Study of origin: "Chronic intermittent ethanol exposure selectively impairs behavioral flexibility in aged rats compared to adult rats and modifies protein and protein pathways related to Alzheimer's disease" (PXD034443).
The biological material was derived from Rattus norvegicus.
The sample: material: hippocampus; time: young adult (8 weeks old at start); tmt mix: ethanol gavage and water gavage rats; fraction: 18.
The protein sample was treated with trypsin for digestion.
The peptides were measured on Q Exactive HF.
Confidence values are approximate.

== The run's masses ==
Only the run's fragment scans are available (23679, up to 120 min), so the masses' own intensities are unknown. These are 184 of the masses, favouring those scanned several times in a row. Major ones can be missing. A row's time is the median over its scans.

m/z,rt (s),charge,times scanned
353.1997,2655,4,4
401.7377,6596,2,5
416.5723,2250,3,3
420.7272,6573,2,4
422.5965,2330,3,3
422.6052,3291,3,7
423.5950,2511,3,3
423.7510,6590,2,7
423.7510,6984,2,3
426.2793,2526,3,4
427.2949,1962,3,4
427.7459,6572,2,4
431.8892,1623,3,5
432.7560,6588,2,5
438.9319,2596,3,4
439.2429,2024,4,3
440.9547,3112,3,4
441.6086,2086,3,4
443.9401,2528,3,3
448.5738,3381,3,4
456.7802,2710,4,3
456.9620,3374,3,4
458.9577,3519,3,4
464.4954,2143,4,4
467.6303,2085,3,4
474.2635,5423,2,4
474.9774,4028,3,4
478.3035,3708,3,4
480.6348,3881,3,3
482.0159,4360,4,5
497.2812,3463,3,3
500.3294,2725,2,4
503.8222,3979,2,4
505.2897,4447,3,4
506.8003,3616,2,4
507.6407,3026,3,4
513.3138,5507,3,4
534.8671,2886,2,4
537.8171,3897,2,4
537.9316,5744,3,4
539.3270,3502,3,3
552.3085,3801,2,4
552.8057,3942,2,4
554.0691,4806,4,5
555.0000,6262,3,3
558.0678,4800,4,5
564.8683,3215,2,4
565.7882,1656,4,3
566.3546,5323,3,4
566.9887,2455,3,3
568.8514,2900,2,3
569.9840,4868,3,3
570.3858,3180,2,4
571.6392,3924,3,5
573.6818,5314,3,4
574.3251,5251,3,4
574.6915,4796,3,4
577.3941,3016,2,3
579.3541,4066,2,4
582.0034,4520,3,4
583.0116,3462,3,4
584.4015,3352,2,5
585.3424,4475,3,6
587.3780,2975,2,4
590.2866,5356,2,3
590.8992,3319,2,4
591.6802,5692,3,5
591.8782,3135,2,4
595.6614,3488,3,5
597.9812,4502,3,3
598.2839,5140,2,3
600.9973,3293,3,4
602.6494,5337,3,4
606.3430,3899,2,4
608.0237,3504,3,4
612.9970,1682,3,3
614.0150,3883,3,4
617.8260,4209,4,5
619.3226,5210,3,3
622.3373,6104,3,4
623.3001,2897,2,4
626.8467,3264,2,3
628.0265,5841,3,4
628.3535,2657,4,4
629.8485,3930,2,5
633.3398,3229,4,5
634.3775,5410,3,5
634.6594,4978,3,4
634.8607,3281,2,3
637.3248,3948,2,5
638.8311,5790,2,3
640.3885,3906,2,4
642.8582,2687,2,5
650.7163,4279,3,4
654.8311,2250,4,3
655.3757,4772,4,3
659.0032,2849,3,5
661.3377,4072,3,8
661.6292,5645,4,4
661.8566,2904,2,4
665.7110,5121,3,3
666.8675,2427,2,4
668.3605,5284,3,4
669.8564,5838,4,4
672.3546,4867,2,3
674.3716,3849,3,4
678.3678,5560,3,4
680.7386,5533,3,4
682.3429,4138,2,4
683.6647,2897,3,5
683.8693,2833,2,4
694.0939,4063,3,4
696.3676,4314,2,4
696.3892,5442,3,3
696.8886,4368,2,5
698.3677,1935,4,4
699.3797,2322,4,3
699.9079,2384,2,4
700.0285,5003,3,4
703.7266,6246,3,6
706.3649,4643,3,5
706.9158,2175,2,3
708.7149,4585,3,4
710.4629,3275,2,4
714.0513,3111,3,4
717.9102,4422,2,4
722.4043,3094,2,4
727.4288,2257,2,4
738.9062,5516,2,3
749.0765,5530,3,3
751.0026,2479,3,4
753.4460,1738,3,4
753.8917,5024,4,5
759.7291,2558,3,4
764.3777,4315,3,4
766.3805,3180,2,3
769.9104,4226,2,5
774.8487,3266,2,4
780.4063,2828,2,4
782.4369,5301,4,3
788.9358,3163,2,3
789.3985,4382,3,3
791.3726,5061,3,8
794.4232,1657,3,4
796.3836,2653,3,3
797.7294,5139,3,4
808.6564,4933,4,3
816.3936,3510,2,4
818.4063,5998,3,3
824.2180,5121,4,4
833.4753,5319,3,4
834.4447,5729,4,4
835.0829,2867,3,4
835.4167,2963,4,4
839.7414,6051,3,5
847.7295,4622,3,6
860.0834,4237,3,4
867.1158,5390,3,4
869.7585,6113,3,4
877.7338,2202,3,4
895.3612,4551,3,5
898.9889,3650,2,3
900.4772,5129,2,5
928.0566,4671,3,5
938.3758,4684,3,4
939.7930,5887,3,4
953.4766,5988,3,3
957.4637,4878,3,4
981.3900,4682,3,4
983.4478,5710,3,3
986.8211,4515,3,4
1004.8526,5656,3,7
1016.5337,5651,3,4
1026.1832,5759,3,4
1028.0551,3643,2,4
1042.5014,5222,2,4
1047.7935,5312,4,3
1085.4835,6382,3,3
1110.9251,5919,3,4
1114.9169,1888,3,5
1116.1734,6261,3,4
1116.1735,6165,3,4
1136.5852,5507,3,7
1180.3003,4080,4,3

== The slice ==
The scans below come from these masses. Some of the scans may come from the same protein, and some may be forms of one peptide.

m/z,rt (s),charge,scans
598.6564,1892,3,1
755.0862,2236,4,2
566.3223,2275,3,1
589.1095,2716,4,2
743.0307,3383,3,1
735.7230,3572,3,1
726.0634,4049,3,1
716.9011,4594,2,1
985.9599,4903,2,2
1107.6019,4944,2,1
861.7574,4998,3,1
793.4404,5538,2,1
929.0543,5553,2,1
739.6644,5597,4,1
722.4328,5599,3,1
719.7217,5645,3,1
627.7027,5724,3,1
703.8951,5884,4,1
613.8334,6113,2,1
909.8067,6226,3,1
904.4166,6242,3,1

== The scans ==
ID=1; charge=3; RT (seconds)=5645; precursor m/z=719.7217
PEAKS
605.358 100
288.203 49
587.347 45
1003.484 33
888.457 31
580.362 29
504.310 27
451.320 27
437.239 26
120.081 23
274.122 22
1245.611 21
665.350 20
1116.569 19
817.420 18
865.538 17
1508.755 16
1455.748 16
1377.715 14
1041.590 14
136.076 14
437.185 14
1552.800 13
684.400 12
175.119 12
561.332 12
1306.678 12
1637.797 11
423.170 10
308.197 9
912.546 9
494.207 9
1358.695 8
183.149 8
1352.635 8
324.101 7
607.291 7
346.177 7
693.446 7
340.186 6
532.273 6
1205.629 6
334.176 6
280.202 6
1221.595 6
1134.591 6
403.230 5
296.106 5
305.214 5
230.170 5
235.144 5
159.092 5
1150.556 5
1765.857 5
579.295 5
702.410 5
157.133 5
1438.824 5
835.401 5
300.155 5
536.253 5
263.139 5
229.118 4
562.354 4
Putative peptide: (+304.21)-QATPPIELDAVWEDIR
Reliability: almost certain, 99%
From: Pre-mRNA processing factor 40 homolog A (Prpf40a, A0A8I5ZVY5)
Ion assignments: imm(W) = 159.092, y1 = 175.119, internal-LD = 229.118, y2 = 288.203, internal-LDA = 300.155, intact tag = 305.214, internal-PPI = 308.197, internal-PIE = 340.186, y3 = 403.230, internal-PPIE = 437.239, b2 = 504.310, y4 = 532.273, b3-H2O = 587.347, b3 = 605.358, internal-PPIELD = 665.350, b4-H2O = 684.400, b4 = 702.410, y6 = 817.420, y7 = 888.457, b6 = 912.546, y8 = 1003.484, b7 = 1041.590, y9 = 1116.569, y10 = 1245.611, y11 = 1358.695, y12 = 1455.748, y13 = 1552.800

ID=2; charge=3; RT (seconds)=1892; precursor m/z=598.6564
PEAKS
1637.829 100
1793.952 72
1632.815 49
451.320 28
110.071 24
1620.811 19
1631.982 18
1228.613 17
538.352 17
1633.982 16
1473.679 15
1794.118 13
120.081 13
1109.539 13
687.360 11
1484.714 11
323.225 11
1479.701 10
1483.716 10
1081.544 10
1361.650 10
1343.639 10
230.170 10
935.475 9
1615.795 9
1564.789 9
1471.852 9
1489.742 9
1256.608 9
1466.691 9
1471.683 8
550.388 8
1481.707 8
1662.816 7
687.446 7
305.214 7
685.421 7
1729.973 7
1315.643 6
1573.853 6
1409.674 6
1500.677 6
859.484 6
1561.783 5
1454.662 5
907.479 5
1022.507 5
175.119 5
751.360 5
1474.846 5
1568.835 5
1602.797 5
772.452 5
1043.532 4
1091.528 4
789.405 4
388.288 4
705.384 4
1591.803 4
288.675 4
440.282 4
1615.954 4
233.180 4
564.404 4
Putative peptide: (+304.21)-RDETESSFSK(+304.21)
Reliability: almost certain, 99%
From: Pleckstrin homology and RhoGEF domain containing G1 (Plekhg1, A0ABK0LJM1)
Ion assignments: imm(F) = 120.081, b2 2+ = 288.675, intact tag = 305.214, y1 = 451.320, y2 = 538.352, y3 = 685.421, b3 = 705.384, y4 = 772.452, b4-NH3 = 789.405, y5 = 859.484, a5 = 907.479, b5 = 935.475, b6 = 1022.507, a7 = 1081.544, b7-H2O = 1091.528, b7 = 1109.539, a8 = 1228.613, b8 = 1256.608, y9-H2O = 1315.643, b9 = 1343.639, precursor = 1793.952

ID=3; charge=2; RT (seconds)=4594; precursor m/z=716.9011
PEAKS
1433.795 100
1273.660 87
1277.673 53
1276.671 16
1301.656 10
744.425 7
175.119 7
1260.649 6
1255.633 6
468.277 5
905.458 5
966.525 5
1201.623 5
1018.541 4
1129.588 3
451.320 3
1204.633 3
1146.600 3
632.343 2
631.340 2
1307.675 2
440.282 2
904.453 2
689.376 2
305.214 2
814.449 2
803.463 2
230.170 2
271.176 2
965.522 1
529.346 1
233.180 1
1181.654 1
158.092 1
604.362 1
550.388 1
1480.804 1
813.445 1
Putative peptide: (+304.21)-YYLC(+57.02)LQLR
Reliability: highly likely, 90%
From: Isoform L of Band 4.1-like protein 1 (Epb41l1, Q9WTP0-2) (or a close relative)
Ion assignments: y1-NH3 = 158.092, y1 = 175.119, y2-NH3 = 271.176, intact tag = 305.214, a1 = 440.282, b1 = 468.277, y4 = 529.346, b2 = 631.340, y5 = 689.376, b3 = 744.425, b4 = 904.453, y7 = 965.522

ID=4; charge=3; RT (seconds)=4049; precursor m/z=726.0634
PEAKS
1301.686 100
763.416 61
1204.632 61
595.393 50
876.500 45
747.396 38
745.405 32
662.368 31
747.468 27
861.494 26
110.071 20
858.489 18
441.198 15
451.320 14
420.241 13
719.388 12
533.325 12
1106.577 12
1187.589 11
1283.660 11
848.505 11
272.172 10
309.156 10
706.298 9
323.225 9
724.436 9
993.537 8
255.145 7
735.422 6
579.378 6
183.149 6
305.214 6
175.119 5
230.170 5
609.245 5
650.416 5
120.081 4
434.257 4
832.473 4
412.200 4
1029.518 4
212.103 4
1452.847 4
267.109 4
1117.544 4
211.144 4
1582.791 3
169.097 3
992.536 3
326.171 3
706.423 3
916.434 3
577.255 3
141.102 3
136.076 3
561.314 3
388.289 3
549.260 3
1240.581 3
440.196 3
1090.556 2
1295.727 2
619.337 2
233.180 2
Putative peptide: (+304.21)-DIETLPPNMHEPIIPR
Reliability: almost certain, 99%
From: WD repeat and FYVE domain-containing protein 3 (Wdfy3, A0A8I6A7K7)
Ion assignments: imm(H) = 110.071, y1 = 175.119, internal-LP-CO = 183.149, internal-LP = 211.144, internal-PN = 212.103, y2-NH3 = 255.145, internal-HE = 267.109, y2 = 272.172, intact tag = 305.214, internal-PPN = 309.156, b1 = 420.241, internal-PPNM = 440.196, b2 = 533.325, internal-PPNMH = 577.255, y5 = 595.393, internal-PNMHE = 609.245, b3 = 662.368, internal-PPNMHE = 706.298, y6-H2O = 706.423, y6 = 724.436, a4 = 735.422, b4-H2O = 745.405, b4 = 763.416, a5 = 848.505, b5-H2O = 858.489, y7 = 861.494, b5 = 876.500, y8 = 992.536, y9 = 1106.577, y11-NH3 = 1283.660

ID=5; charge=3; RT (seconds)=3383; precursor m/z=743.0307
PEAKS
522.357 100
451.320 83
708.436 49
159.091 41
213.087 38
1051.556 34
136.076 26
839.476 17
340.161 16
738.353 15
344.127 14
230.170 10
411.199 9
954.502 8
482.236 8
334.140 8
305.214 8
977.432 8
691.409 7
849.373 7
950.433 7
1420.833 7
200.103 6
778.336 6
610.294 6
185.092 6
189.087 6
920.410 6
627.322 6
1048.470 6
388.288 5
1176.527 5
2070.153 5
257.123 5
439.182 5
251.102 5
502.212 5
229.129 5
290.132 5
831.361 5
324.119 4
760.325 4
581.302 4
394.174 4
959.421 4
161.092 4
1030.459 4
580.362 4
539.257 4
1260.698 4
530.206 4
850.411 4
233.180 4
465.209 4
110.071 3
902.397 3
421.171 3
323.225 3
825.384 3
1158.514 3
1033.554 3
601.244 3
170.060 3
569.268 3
Putative peptide: TSYSPGGQAAGAQPDMWAK(+304.21)
Reliability: almost certain, 99%
From: Prickle planar cell polarity protein 2 (Prickle2, A0ABK0LLG8)
Ion assignments: imm(Y) = 136.076, imm(W) = 159.091, a2 = 161.092, internal-SP = 185.092, b2 = 189.087, internal-QA = 200.103, internal-PD = 213.087, internal-SY = 251.102, internal-GQA = 257.123, intact tag = 305.214, b3-H2O = 334.140, internal-PGGQ = 340.161, internal-PDM = 344.127, internal-PGGQA = 411.199, b4-H2O = 421.171, b4 = 439.182, y1 = 451.320, internal-PGGQAA = 482.236, y2 = 522.357, internal-PDMW = 530.206, y7-H2O 2+ = 581.302, internal-PDMWA = 601.244, y3-NH3 = 691.409, y3 = 708.436, b8-H2O = 760.325, b8 = 778.336, b9-H2O = 831.361, y4 = 839.476, b9 = 849.373, b10-H2O = 902.397, b10 = 920.410, y5 = 954.502, b11-H2O = 959.421, b11 = 977.432, b12-H2O = 1030.459, y6-H2O = 1033.554, b12 = 1048.470, y6 = 1051.556, b13-H2O = 1158.514, b13 = 1176.527

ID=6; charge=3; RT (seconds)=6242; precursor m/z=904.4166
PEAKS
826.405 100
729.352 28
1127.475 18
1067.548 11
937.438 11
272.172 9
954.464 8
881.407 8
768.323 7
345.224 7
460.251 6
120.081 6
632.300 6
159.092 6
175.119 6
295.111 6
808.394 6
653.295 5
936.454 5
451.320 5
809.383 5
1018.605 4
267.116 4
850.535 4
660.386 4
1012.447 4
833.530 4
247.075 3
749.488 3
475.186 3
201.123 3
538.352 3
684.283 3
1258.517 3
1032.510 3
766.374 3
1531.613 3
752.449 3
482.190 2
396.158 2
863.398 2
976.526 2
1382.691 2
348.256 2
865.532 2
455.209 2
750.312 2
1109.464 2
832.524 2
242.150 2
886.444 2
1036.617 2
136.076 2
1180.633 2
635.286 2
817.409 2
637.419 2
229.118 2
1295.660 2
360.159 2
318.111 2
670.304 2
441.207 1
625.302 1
Putative peptide: M(+15.99)FTSGIDLMDMASDILQPPGDDVAR
Reliability: almost certain, 99%
From: Delta(3,5)-Delta(2,4)-dienoyl-CoA isomerase, mitochondrial (Ech1, Q62651)
Ion assignments: imm(F) = 120.081, y1 = 175.119, internal-ID-CO = 201.123, internal-ID = 229.118, internal-LQ = 242.150, internal-MD = 247.075, a2 = 267.116, b2 = 295.111, internal-DMA = 318.111, y3 = 345.224, internal-DLM = 360.159, b3 = 396.158, y4 = 460.251, internal-DLMD = 475.186, internal-PPGDD = 482.190, a6 = 625.302, y6 = 632.300, b6-H2O = 635.286, b6 = 653.295, y7 = 729.352, b7-H2O = 750.312, b7 = 768.323, y8-H2O = 808.394, y8-NH3 = 809.383, b8-CH4SO = 817.409, y8 = 826.405, b8-H2O = 863.398, b8 = 881.407, y9-H2O = 936.454, y9-NH3 = 937.438, y9 = 954.464, b9 = 1012.447, y10 = 1067.548, b10-H2O = 1109.464, b10 = 1127.475, y11 = 1180.633, b11 = 1258.517, y12 = 1295.660, y13 = 1382.691, b14 = 1531.613

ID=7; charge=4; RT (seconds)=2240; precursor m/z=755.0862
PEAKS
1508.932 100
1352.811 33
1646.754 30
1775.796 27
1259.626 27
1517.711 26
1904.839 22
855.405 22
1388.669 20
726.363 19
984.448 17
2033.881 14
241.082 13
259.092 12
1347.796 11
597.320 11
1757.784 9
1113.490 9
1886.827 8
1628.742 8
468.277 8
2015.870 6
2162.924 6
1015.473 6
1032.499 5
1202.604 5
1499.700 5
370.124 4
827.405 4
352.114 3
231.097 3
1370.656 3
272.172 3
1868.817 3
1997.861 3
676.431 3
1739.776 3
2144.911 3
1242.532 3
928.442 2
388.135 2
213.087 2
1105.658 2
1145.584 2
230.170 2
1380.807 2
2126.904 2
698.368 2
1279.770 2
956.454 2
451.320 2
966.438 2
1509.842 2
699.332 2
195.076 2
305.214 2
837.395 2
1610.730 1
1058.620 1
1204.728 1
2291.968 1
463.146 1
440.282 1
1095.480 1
Putative peptide: (+304.21)-YEEEEEEEEEEGGISTQQC(+57.02)RPR
Reliability: almost certain, 99%
From: Prickle planar cell polarity protein 2 (Prickle2, A0ABK0LLG8)
Ion assignments: internal-EE-CO = 231.097, internal-EE-H2O = 241.082, internal-EE = 259.092, y2 = 272.172, intact tag = 305.214, internal-EEE-H2O = 370.124, internal-EEE = 388.135, a1 = 440.282, b1 = 468.277, b2 = 597.320, a3 = 698.368, y5-NH3 = 699.332, b3 = 726.363, a4 = 827.405, b4-H2O = 837.395, b4 = 855.405, y7-NH3 = 928.442, a5 = 956.454, b5-H2O = 966.438, b5 = 984.448, y8-NH3 = 1015.473, y8 = 1032.499, b6-H2O = 1095.480, b6 = 1113.490, y9 = 1145.584, y10 = 1202.604, b7 = 1242.532, y11 = 1259.626, y12-H2O = 1370.656, y12 = 1388.669, y13-H2O = 1499.700, y13 = 1517.711, y14-H2O = 1628.742, y14 = 1646.754, y15-H2O = 1757.784, y15 = 1775.796, y16-H2O = 1886.827, y16 = 1904.839, y17-H2O = 2015.870, y17 = 2033.881, y18-H2O = 2144.911, y18 = 2162.924, y19 = 2291.968

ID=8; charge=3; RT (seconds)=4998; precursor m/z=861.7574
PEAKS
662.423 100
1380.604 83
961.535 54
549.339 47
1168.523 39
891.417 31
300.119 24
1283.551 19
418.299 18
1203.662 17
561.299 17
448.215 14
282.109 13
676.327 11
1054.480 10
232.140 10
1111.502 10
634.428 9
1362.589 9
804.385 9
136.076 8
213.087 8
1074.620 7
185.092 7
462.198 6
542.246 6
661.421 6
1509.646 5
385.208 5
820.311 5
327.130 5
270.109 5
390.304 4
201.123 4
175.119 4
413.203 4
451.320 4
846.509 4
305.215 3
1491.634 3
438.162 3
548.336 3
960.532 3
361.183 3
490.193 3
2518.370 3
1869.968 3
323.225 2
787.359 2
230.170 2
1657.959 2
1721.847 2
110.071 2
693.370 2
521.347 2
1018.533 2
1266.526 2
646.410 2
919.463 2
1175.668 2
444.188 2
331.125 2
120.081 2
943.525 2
Putative peptide: (+304.21)-IMIPSDIEPDGGYSQDISEGR
Reliability: almost certain, 99%
From: WD repeat and FYVE domain-containing protein 3 (Wdfy3, A0A8I6A7K7)
Ion assignments: imm(Y) = 136.076, y1 = 175.119, internal-PS = 185.092, internal-IS = 201.123, internal-PD = 213.087, y2 = 232.140, internal-PDG = 270.109, internal-PSD-H2O = 282.109, internal-PSD = 300.119, intact tag = 305.215, internal-PDGG = 327.130, internal-SQD = 331.125, y3 = 361.183, a1 = 390.304, internal-IPSD = 413.203, b1 = 418.299, y4 = 448.215, internal-PDGGY = 490.193, a2 = 521.347, internal-PSDIE = 542.246, b2 = 549.339, y5 = 561.299, a3 = 634.428, b3 = 662.423, y6 = 676.327, y7-NH3 = 787.359, y7 = 804.385, b5 = 846.509, y8 = 891.417, b6-H2O = 943.525, b6 = 961.535, y9 = 1054.480, b7 = 1074.620, y10 = 1111.502, y11 = 1168.523, a8 = 1175.668, b8 = 1203.662, y12-NH3 = 1266.526, y12 = 1283.551, y13-H2O = 1362.589, y13 = 1380.604, y14-H2O = 1491.634, y14 = 1509.646

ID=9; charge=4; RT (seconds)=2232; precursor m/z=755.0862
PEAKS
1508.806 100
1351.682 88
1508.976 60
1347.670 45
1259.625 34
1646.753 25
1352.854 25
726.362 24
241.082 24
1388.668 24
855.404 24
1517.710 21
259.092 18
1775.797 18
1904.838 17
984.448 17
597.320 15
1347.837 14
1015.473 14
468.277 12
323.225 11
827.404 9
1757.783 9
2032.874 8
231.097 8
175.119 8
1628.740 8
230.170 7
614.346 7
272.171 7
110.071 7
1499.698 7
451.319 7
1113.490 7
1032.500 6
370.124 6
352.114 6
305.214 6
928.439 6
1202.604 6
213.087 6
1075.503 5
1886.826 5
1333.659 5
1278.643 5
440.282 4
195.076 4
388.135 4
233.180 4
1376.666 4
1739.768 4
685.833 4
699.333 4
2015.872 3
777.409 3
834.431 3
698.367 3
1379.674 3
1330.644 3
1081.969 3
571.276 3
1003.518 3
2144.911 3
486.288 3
Same precursor as scan 7 and at about the same time. The peaks in common include scan 7's y8, y10, y11, y12, y13, y14, y15 and y16.
Putative peptide: (+304.21)-YEEEEEEEEEEGGISTQQC(+57.02)RPR
Reliability: almost certain, 99%
From: Prickle planar cell polarity protein 2 (Prickle2, A0ABK0LLG8)
Ion assignments: y1 = 175.119, internal-EE-CO = 231.097, internal-EE-H2O = 241.082, internal-EE = 259.092, y2 = 272.171, intact tag = 305.214, internal-EEE-H2O = 370.124, internal-EEE = 388.135, a1 = 440.282, b1 = 468.277, y4-NH3 = 571.276, b2 = 597.320, y12-H2O 2+ = 685.833, a3 = 698.367, y5-NH3 = 699.333, b3 = 726.362, b4 = 855.404, y7-NH3 = 928.439, b5 = 984.448, y8-NH3 = 1015.473, y8 = 1032.500, y18 2+ = 1081.969, b6 = 1113.490, y10 = 1202.604, y11 = 1259.625, y12 = 1388.668, y13-H2O = 1499.698, y13 = 1517.710, y14-H2O = 1628.740, y14 = 1646.753, y15-H2O = 1757.783, y15 = 1775.797, y16-H2O = 1886.826, y16 = 1904.838, y17-H2O = 2015.872, y18-H2O = 2144.911

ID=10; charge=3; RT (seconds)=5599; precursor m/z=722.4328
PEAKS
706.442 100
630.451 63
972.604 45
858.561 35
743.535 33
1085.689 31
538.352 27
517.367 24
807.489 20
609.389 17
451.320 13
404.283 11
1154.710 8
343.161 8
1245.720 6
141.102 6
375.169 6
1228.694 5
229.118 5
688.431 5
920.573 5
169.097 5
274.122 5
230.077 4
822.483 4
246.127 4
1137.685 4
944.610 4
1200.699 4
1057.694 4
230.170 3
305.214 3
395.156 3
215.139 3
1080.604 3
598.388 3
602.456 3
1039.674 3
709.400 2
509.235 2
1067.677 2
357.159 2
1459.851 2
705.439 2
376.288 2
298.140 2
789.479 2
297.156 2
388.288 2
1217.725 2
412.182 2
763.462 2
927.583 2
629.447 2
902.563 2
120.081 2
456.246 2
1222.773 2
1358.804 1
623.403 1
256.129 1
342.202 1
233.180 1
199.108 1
Putative peptide: (+304.21)-VLIIDNLC(+57.02)LTPASK(+304.21)
Reliability: almost certain, 99%
From: WD repeat and FYVE domain-containing protein 3 (Wdfy3, A0A8I6A7K7)
Ion assignments: internal-PA-CO = 141.102, internal-PA = 169.097, internal-TP = 199.108, internal-LT = 215.139, internal-ID = 229.118, internal-DN = 230.077, internal-LC(+57.02)-CO = 246.127, internal-PAS = 256.129, internal-LC(+57.02) = 274.122, intact tag = 305.214, internal-IID = 342.202, internal-IDN = 343.161, internal-C(+57.02)LT-H2O = 357.159, internal-C(+57.02)LT = 375.169, a1 = 376.288, b1 = 404.283, y1 = 451.320, internal-IIDN = 456.246, b2 = 517.367, y2 = 538.352, a3 = 602.456, y3 = 609.389, b3 = 630.451, y4-H2O = 688.431, y4 = 706.442, b4 = 743.535, y5-H2O = 789.479, y5 = 807.489, b5 = 858.561, y6-H2O = 902.563, y6 = 920.573, a6 = 944.610, b6 = 972.604, a7 = 1057.694, b7-H2O = 1067.677, y7 = 1080.604, b7 = 1085.689, a8 = 1217.725, b8-NH3 = 1228.694, b8 = 1245.720, b9 = 1358.804, b10 = 1459.851

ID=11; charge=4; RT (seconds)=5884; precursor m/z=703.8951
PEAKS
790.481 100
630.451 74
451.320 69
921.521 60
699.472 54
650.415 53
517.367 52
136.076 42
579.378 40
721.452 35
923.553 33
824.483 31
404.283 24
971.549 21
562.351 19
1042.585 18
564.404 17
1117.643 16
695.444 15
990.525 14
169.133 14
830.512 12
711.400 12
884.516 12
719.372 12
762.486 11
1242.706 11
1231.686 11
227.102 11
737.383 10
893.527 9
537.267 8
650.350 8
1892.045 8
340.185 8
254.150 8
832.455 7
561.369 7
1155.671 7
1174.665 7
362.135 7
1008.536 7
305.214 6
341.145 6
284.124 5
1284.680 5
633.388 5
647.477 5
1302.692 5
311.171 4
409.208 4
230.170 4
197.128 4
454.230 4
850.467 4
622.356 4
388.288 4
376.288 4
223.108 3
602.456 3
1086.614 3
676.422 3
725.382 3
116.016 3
Putative peptide: (+304.21)-VLIC(+57.02)MPVGGPELSLASYAAQK(+304.21)
Reliability: almost certain, 99%
From: Phosphatase and actin regulator 1 (Phactr1, P62024)
Ion assignments: imm(Y) = 136.076, internal-PV-CO = 169.133, internal-PV = 197.128, internal-PE = 227.102, internal-PVG = 254.150, internal-GPE = 284.124, intact tag = 305.214, internal-PVGG = 311.171, internal-PEL = 340.185, internal-GGPE = 341.145, a1 = 376.288, b1 = 404.283, y1 = 451.320, b2 = 517.367, internal-PVGGPE = 537.267, y2-H2O = 561.369, y2-NH3 = 562.351, y2 = 579.378, a3 = 602.456, b3 = 630.451, y3-NH3 = 633.388, y3 = 650.415, y4 = 721.452, a4 = 762.486, b4 = 790.481, y5 = 884.516, a5 = 893.527, b5 = 921.521, y6 = 971.549, y7 = 1042.585, b7 = 1117.643, y8 = 1155.671, b8 = 1174.665, b9 = 1231.686, y9 = 1242.706, y16 = 1892.045

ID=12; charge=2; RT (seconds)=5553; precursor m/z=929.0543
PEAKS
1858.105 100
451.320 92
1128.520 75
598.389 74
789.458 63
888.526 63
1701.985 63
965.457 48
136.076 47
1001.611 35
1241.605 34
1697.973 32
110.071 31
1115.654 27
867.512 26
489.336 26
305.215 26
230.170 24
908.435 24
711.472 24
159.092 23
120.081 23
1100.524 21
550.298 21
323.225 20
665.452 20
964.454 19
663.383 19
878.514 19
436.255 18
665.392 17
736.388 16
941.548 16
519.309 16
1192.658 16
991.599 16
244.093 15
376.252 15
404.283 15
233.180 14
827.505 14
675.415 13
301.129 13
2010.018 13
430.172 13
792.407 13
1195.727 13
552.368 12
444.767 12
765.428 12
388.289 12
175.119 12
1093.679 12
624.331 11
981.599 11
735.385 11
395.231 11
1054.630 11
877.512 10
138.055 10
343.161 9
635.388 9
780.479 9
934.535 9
Putative peptide: (+304.21)-MNITLLSDLTK(+304.21)
Reliability: almost certain, 99%
From: Thioredoxin-dependent peroxide reductase, mitochondrial (Prdx3, Q9Z0V6)
Ion assignments: intact tag = 305.215, b1 = 436.255, y1 = 451.320, b2 = 550.298, y2 = 552.368, a3 = 635.388, b3 = 663.383, y3 = 665.452, y4 = 780.479, y5 = 867.512, b5 = 877.512, y7 = 1093.679, b8 = 1192.658

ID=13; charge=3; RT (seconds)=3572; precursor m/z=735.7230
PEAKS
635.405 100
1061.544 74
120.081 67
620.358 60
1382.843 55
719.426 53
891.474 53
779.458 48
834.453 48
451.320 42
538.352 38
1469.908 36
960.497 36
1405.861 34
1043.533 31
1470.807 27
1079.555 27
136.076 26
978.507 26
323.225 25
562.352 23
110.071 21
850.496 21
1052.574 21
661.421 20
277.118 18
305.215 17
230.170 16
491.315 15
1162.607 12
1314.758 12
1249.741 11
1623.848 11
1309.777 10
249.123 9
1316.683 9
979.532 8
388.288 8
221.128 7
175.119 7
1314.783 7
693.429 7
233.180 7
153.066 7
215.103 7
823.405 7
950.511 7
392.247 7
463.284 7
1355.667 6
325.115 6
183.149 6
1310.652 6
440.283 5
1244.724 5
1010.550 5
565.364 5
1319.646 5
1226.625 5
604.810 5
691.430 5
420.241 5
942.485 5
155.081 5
Putative peptide: (+304.21)-SVEVDGSTFEASGPSK(+304.21)
Reliability: almost certain, 99%
From: Interleukin enhancer-binding factor 3 (Ilf3, Q9JIL3)
Ion assignments: imm(F) = 120.081, internal-GP = 155.081, internal-VD = 215.103, internal-TF-CO = 221.128, internal-TF = 249.123, internal-FE = 277.118, intact tag = 305.215, b1 = 392.247, y1 = 451.320, b2 = 491.315, y2 = 538.352, b3 = 620.358, y3 = 635.405, a4 = 691.430, b4 = 719.426, y5 = 779.458, b5 = 834.453, y6 = 850.496, b6 = 891.474, a7 = 950.511, b7-H2O = 960.497, b7 = 978.507, y7 = 979.532, b8-H2O = 1061.544, b8 = 1079.555, b9 = 1226.625, b10 = 1355.667

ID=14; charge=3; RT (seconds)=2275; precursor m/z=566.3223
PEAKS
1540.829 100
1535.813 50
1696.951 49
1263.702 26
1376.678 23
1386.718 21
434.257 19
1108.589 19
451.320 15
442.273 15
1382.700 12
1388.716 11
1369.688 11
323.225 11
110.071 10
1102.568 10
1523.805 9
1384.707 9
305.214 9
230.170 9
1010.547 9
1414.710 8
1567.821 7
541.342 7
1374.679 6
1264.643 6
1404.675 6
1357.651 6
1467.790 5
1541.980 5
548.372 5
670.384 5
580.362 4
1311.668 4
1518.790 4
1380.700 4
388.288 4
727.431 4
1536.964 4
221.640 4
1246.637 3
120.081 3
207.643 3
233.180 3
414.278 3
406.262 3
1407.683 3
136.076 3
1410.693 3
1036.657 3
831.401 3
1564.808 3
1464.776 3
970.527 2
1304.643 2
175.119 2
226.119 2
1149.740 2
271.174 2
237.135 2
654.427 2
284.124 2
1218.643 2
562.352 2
Putative peptide: (+304.21)-EPRPGEFEK(+304.21)
Reliability: almost certain, 99%
From: Metabotropic glutamate receptor 8 (Grm8, P70579)
Ion assignments: imm(F) = 120.081, intact tag = 305.214, a1 = 406.262, b1 = 434.257, y1 = 451.320, y2-H2O = 562.352, y2 = 580.362, b3-NH3 = 670.384, y3 = 727.431, b6 = 970.527, y6 = 1010.547, a8 = 1218.643, b8 = 1246.637, y8 = 1263.702, precursor = 1696.951

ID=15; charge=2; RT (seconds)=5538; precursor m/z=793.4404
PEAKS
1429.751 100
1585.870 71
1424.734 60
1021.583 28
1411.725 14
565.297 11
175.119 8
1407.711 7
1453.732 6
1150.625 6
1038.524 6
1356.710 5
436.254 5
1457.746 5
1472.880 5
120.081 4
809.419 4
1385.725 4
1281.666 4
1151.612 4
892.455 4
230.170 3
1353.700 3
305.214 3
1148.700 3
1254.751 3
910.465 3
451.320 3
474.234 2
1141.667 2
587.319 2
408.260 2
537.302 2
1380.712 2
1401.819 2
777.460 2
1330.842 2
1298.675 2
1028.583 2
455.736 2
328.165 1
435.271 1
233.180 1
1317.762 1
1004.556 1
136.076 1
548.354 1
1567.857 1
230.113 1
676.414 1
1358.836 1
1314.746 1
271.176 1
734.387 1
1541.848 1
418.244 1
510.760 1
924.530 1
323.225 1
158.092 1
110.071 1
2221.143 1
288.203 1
Putative peptide: (+304.21)-MEPFTQIFLR
Reliability: almost certain, 99%
From: WD repeat and FYVE domain-containing protein 3 (Wdfy3, A0A8I6A7K7)
Ion assignments: imm(F) = 120.081, y1-NH3 = 158.092, y1 = 175.119, y2-NH3 = 271.176, y2 = 288.203, intact tag = 305.214, a1 = 408.260, y3-NH3 = 418.244, y3 = 435.271, b1 = 436.254, internal-PFTQ = 474.234, a2 = 537.302, y4 = 548.354, b2 = 565.297, internal-PFTQI = 587.319, y5 = 676.414, internal-PFTQIF = 734.387, y6 = 777.460, b4 = 809.419, b5-H2O = 892.455, b5 = 910.465, y7 = 924.530, y8-NH3 = 1004.556, y8 = 1021.583, b6 = 1038.524, y9 = 1150.625, b7 = 1151.612, b8 = 1298.675, precursor = 1585.870

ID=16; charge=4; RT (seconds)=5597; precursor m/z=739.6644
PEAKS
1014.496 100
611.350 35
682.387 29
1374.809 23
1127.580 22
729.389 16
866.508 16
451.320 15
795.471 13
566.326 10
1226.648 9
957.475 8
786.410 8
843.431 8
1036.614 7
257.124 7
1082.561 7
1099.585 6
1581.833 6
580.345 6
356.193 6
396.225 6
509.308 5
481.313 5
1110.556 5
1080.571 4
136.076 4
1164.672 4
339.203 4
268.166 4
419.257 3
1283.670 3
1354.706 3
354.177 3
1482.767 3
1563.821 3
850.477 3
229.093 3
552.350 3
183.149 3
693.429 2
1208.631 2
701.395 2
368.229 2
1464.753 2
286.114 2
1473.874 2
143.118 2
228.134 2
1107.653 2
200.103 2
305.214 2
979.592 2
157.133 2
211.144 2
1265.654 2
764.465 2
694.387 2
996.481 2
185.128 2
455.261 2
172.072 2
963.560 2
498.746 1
Putative peptide: (+304.21)-NFYGGNGIVGAQVPLGAGIALAC(+57.02)K(+304.21)
Reliability: almost certain, 99%
From: Pyruvate dehydrogenase E1 component subunit alpha, somatic form, mitochondrial (Pdha1, P26284)
Ion assignments: imm(Y) = 136.076, internal-IA-CO = 157.133, internal-GN = 172.072, internal-PL-CO = 183.149, internal-IA = 185.128, internal-AQ = 200.103, internal-PL = 211.144, internal-QV = 228.134, internal-GGN = 229.093, internal-GAQ = 257.124, internal-PLG = 268.166, internal-GGNG = 286.114, intact tag = 305.214, internal-PLGA = 339.203, internal-VGAQ = 356.193, internal-AQVP = 396.225, b1 = 419.257, y1 = 451.320, internal-PLGAGI = 509.308, b2 = 566.326, y2 = 611.350, y3 = 682.387, a3 = 701.395, b3 = 729.389, b4 = 786.410, y4 = 795.471, b5 = 843.431, y5 = 866.508, b6 = 957.475, y6 = 979.592, b7-H2O = 996.481, b7 = 1014.496, y7 = 1036.614, a8 = 1099.585, y8 = 1107.653, b8-NH3 = 1110.556, b8 = 1127.580, y9 = 1164.672, b9-H2O = 1208.631, b9 = 1226.648, b10-H2O = 1265.654, b10 = 1283.670, b11 = 1354.706, y11 = 1374.809, b12-H2O = 1464.753, y12 = 1473.874, b12 = 1482.767, b13-H2O = 1563.821, b13 = 1581.833

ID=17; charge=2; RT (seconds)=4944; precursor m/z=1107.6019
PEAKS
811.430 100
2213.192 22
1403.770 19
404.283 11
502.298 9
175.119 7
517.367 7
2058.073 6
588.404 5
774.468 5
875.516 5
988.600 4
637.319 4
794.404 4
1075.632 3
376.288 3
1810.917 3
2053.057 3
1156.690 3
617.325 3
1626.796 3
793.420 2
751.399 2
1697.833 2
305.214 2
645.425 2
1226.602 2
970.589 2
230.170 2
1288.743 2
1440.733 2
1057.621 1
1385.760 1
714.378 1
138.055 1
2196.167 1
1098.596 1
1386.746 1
Putative peptide: (+304.21)-VLAGETLSVNDPPDVLDR
Reliability: almost certain, 99%
From: Interleukin enhancer-binding factor 3 (Ilf3, Q9JIL3)
Ion assignments: y1 = 175.119, intact tag = 305.214, a1 = 376.288, b1 = 404.283, y4 = 502.298, b2 = 517.367, b3 = 588.404, y5 = 617.325, internal-PPDVLD = 637.319, b4 = 645.425, y6 = 714.378, b5 = 774.468, y7-H2O = 793.420, y7-NH3 = 794.404, y7 = 811.430, b6 = 875.516, b7-H2O = 970.589, b7 = 988.600, b8-H2O = 1057.621, b8 = 1075.632, precursor-H2O 2+ = 1098.596, b9-H2O = 1156.690, y11 = 1226.602, b10 = 1288.743, b11-H2O = 1385.760, b11-NH3 = 1386.746, b11 = 1403.770, y13 = 1440.733, y15 = 1626.796, y16 = 1697.833, y17 = 1810.917

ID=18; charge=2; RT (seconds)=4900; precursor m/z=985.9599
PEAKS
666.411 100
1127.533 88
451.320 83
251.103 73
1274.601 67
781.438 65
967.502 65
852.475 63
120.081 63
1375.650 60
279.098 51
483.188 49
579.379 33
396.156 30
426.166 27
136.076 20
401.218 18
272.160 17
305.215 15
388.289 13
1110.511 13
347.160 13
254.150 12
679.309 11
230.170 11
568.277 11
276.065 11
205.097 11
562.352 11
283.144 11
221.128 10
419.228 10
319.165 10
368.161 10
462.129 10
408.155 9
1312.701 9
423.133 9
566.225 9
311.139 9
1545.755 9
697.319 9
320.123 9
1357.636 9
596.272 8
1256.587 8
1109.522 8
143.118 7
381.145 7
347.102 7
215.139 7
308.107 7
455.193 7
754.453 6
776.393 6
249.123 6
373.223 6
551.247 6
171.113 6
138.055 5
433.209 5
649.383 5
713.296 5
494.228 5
Putative peptide: DYFGLTFC(+57.02)DADSQK(+304.21)
Reliability: almost certain, 99%
From: Isoform L of Band 4.1-like protein 1 (Epb41l1, Q9WTP0-2) (or a close relative)
Ion assignments: imm(F) = 120.081, imm(Y) = 136.076, internal-GL-CO = 143.118, internal-GL = 171.113, internal-FG = 205.097, internal-LT = 215.139, internal-TF-CO = 221.128, internal-TF = 249.123, a2 = 251.103, internal-GLT-H2O = 254.150, internal-GLT = 272.160, internal-C(+57.02)D = 276.065, b2 = 279.098, internal-YF-CO = 283.144, intact tag = 305.215, internal-FC(+57.02) = 308.107, internal-YF = 311.139, internal-C(+57.02)DA = 347.102, internal-YFG = 368.161, b3-H2O = 408.155, internal-FGLT = 419.228, internal-FC(+57.02)D = 423.133, b3 = 426.166, y1 = 451.320, a4 = 455.193, internal-C(+57.02)DAD = 462.129, b4 = 483.188, y2-NH3 = 562.352, a5 = 568.277, y2 = 579.379, b5 = 596.272, y3-NH3 = 649.383, y3 = 666.411, b6-H2O = 679.309, b6 = 697.319, y4 = 781.438, y5 = 852.475, y6 = 967.502, y7-H2O = 1109.522, y7-NH3 = 1110.511, y7 = 1127.533, y8-H2O = 1256.587, y8 = 1274.601, y9-H2O = 1357.636, y9 = 1375.650, y11 = 1545.755

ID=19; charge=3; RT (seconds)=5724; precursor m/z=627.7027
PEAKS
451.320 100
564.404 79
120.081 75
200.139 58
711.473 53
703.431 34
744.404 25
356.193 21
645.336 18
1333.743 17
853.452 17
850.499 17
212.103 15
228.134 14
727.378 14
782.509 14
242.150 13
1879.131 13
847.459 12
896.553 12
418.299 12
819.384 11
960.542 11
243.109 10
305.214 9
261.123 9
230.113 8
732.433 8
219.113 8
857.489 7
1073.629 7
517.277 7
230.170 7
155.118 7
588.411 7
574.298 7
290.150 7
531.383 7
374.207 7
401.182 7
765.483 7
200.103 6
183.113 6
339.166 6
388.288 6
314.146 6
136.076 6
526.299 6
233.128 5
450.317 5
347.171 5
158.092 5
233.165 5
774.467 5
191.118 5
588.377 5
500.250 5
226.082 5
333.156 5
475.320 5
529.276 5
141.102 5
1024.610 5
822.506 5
Putative peptide: NIQAFAVLQNAFLK(+304.21)
Reliability: almost certain, 99%
From: WD repeat and FYVE domain-containing protein 3 (Wdfy3, A0A8I6A7K7)
Ion assignments: imm(F) = 120.081, internal-AF-CO = 191.118, internal-QA = 200.103, a2 = 200.139, internal-AF = 219.113, b2 = 228.134, internal-IQ = 242.150, internal-QN = 243.109, internal-AFA = 290.150, intact tag = 305.214, internal-QNA = 314.146, internal-NAF = 333.156, b3-NH3 = 339.166, internal-QAF = 347.171, b3 = 356.193, y1 = 451.320, y2 = 564.404, b5 = 574.298, b6 = 645.336, y3 = 711.473, b7-NH3 = 727.378, b7 = 744.404, y4-NH3 = 765.483, y4 = 782.509, b8 = 857.489, y5 = 896.553, y6 = 1024.610

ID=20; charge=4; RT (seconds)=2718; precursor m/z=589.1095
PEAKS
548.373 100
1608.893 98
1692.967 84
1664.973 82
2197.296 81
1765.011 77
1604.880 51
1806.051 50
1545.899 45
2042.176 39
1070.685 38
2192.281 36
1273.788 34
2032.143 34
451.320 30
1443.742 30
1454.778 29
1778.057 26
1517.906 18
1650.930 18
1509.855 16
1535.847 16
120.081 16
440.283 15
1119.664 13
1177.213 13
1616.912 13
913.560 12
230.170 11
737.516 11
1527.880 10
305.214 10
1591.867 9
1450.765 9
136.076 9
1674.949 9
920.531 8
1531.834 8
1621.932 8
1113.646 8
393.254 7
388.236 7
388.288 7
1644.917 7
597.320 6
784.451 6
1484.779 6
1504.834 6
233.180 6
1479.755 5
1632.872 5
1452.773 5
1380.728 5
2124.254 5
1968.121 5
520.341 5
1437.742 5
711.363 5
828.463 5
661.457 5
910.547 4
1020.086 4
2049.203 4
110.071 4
Putative peptide: (+304.21)-K(+304.21)PARPDQGSFLPK(+304.21)
Reliability: almost certain, 99%
From: Isoform L of Band 4.1-like protein 1 (Epb41l1, Q9WTP0-2) (or a close relative)
Ion assignments: imm(F) = 120.081, intact tag = 305.214, y1 = 451.320, y2 = 548.373, y3 = 661.457, b1 = 737.516, precursor 2+ = 1177.213, b6 = 1273.788, a9 = 1517.906, b9-H2O = 1527.880, b9 = 1545.899, y12 = 1616.912, a10 = 1664.973, b10-H2O = 1674.949, b10 = 1692.967, a11 = 1778.057, b11 = 1806.051

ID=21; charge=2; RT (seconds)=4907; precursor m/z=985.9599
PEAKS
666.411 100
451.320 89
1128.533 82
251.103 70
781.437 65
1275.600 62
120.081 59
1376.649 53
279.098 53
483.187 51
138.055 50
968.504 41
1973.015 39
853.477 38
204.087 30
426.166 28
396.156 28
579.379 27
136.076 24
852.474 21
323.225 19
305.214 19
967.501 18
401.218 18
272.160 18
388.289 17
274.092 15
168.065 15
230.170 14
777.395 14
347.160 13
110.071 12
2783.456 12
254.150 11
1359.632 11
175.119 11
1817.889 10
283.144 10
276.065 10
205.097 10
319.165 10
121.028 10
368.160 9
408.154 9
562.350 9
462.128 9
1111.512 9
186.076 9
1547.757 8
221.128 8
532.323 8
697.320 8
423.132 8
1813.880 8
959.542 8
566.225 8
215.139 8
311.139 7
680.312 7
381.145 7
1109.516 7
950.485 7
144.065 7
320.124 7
The same precursor as scan 18 and at about the same time. The peaks in common include scan 18's b4, b6, y1, y2, y3, y4, y5 and y6.
Putative peptide: DYFGLTFC(+57.02)DADSQK(+304.21)
Reliability: almost certain, 99%
From: Isoform L of Band 4.1-like protein 1 (Epb41l1, Q9WTP0-2) (or a close relative)
Ion assignments: imm(F) = 120.081, imm(Y) = 136.076, internal-FG = 205.097, internal-LT = 215.139, a2 = 251.103, internal-GLT-H2O = 254.150, internal-GLT = 272.160, internal-C(+57.02)D = 276.065, b2 = 279.098, internal-YF-CO = 283.144, intact tag = 305.214, internal-YF = 311.139, internal-YFG = 368.160, b3-H2O = 408.154, internal-FC(+57.02)D = 423.132, b3 = 426.166, y1 = 451.320, internal-C(+57.02)DAD = 462.128, b4 = 483.187, y2-NH3 = 562.350, y2 = 579.379, y3 = 666.411, b6 = 697.320, y4 = 781.437, y5 = 852.474, y6 = 967.501, y7-H2O = 1109.516

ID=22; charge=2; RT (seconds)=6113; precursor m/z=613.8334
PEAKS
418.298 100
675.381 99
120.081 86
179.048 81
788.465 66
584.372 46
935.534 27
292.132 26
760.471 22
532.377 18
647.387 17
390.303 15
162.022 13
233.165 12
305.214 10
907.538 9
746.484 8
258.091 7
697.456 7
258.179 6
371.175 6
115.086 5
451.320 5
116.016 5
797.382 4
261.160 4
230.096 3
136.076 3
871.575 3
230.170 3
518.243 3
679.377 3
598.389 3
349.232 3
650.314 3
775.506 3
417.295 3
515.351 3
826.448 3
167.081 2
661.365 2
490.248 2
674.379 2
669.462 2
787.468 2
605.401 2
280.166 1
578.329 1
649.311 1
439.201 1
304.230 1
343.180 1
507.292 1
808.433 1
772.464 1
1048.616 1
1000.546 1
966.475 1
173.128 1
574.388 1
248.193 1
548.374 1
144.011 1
Putative peptide: (+304.21)-LPC(+57.02)IFIC(+57.02)
Reliability: almost certain, 98%
From: Pyruvate dehydrogenase E1 component subunit alpha, somatic form, mitochondrial (Pdha1, P26284)
Ion assignments: imm(F) = 120.081, y1 = 179.048, internal-PC(+57.02)-CO = 230.096, internal-IF-CO = 233.165, internal-PC(+57.02) = 258.091, internal-IF = 261.160, y2 = 292.132, intact tag = 305.214, internal-PC(+57.02)I = 371.175, a1 = 390.303, b1 = 418.298, y3 = 439.201, b2 = 515.351, internal-PC(+57.02)IF = 518.243, a3 = 647.387, b3 = 675.381, a4 = 760.471, b4 = 788.465, a5 = 907.538, b5 = 935.534, b6 = 1048.616

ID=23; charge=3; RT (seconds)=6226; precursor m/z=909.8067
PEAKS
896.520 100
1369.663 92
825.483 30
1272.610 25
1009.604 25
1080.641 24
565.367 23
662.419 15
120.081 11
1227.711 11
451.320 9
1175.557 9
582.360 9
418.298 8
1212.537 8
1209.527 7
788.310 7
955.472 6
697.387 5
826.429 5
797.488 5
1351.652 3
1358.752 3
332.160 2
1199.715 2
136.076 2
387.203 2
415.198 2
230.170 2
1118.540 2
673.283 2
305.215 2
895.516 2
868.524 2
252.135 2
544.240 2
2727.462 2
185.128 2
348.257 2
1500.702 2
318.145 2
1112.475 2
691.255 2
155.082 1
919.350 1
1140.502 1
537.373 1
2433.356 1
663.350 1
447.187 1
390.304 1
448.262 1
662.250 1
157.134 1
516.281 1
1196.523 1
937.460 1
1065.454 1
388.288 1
Putative peptide: (+304.21)-LFPYALAFMPPGYEEDMK(+304.21)
Reliability: almost certain, 99%
From: N(alpha)-acetyltransferase 15, NatA auxiliary subunit (Naa15, D3ZD89)
Ion assignments: imm(F) = 120.081, imm(Y) = 136.076, internal-PG = 155.082, internal-AL-CO = 157.134, internal-AL = 185.128, internal-PPG = 252.135, intact tag = 305.215, internal-PGY = 318.145, internal-PYA = 332.160, a1 = 390.304, internal-PPGY = 415.198, b1 = 418.298, internal-PGYE = 447.187, y1 = 451.320, internal-PYALA = 516.281, a2 = 537.373, internal-PPGYE = 544.240, b2 = 565.367, y2 = 582.360, b3 = 662.419, internal-PYALAF = 663.350, internal-PPGYEE = 673.283, internal-PGYEED = 691.255, y3 = 697.387, a4 = 797.488, b4 = 825.483, y4 = 826.429, a5 = 868.524, b5 = 896.520, y5-H2O = 937.460, y5 = 955.472, b6 = 1009.604, b7 = 1080.641, y6 = 1118.540, y7 = 1175.557, a8 = 1199.715, b8 = 1227.711, y8 = 1272.610, y9-H2O = 1351.652, b9 = 1358.752, y9 = 1369.663, y10 = 1500.702

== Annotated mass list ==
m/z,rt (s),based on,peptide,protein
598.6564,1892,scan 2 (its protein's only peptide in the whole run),(+304.21)-RDETESSFSK(+304.21),Plekhg1 (rests on one peptide)
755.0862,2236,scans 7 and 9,(+304.21)-YEEEEEEEEEEGGISTQQC(+57.02)RPR,Prickle2
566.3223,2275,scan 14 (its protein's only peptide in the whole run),(+304.21)-EPRPGEFEK(+304.21),Grm8 (rests on one peptide)
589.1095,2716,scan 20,(+304.21)-K(+304.21)PARPDQGSFLPK(+304.21),Epb41l1 (or a close relative)
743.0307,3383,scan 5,TSYSPGGQAAGAQPDMWAK(+304.21),Prickle2
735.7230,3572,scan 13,(+304.21)-SVEVDGSTFEASGPSK(+304.21),Ilf3
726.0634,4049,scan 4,(+304.21)-DIETLPPNMHEPIIPR,Wdfy3
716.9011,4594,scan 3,(+304.21)-YYLC(+57.02)LQLR,Epb41l1 (or a close relative)
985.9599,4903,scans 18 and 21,DYFGLTFC(+57.02)DADSQK(+304.21),Epb41l1 (or a close relative)
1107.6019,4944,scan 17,(+304.21)-VLAGETLSVNDPPDVLDR,Ilf3
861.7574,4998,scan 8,(+304.21)-IMIPSDIEPDGGYSQDISEGR,Wdfy3
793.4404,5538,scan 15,(+304.21)-MEPFTQIFLR,Wdfy3
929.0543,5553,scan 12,(+304.21)-MNITLLSDLTK(+304.21),Prdx3
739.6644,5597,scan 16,(+304.21)-NFYGGNGIVGAQVPLGAGIALAC(+57.02)K(+304.21),Pdha1
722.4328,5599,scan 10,(+304.21)-VLIIDNLC(+57.02)LTPASK(+304.21),Wdfy3
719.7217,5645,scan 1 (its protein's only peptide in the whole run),(+304.21)-QATPPIELDAVWEDIR,Prpf40a (rests on one peptide)
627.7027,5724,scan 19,NIQAFAVLQNAFLK(+304.21),Wdfy3
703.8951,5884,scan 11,(+304.21)-VLIC(+57.02)MPVGGPELSLASYAAQK(+304.21),Phactr1
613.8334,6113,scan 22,(+304.21)-LPC(+57.02)IFIC(+57.02),Pdha1
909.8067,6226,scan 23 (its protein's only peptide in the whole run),(+304.21)-LFPYALAFMPPGYEEDMK(+304.21),Naa15 (rests on one peptide)
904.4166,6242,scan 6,M(+15.99)FTSGIDLMDMASDILQPPGDDVAR,Ech1

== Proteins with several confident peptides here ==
- Scans 3, 18, 20 and 21: 3 peptides of Isoform L of Band 4.1-like protein 1 (Epb41l1, Q9WTP0-2). These scans cover residues 136-149, 190-197 and 950-962 of its 1551 residues. Each could also come from a close relative.
- Scans 4, 8, 10, 15 and 19: 5 peptides of WD repeat and FYVE domain-containing protein 3 (Wdfy3, A0A8I6A7K7). These scans cover residues 380-393, 1968-1981, 2173-2193, 2579-2594 and 2804-2813 of its 3525 residues.
- Scans 5, 7 and 9: 2 peptides of Prickle planar cell polarity protein 2 (Prickle2, A0ABK0LLG8). These scans cover residues 426-444 and 503-524 of its 847 residues.
- Scans 13 and 17: 2 peptides of Interleukin enhancer-binding factor 3 (Ilf3, Q9JIL3). These scans cover residues 183-200 and 435-450 of its 897 residues.
- Scans 16 and 22: 2 peptides of Pyruvate dehydrogenase E1 component subunit alpha, somatic form, mitochondrial (Pdha1, P26284). These scans cover residues 159-182 and 216-222 of its 390 residues.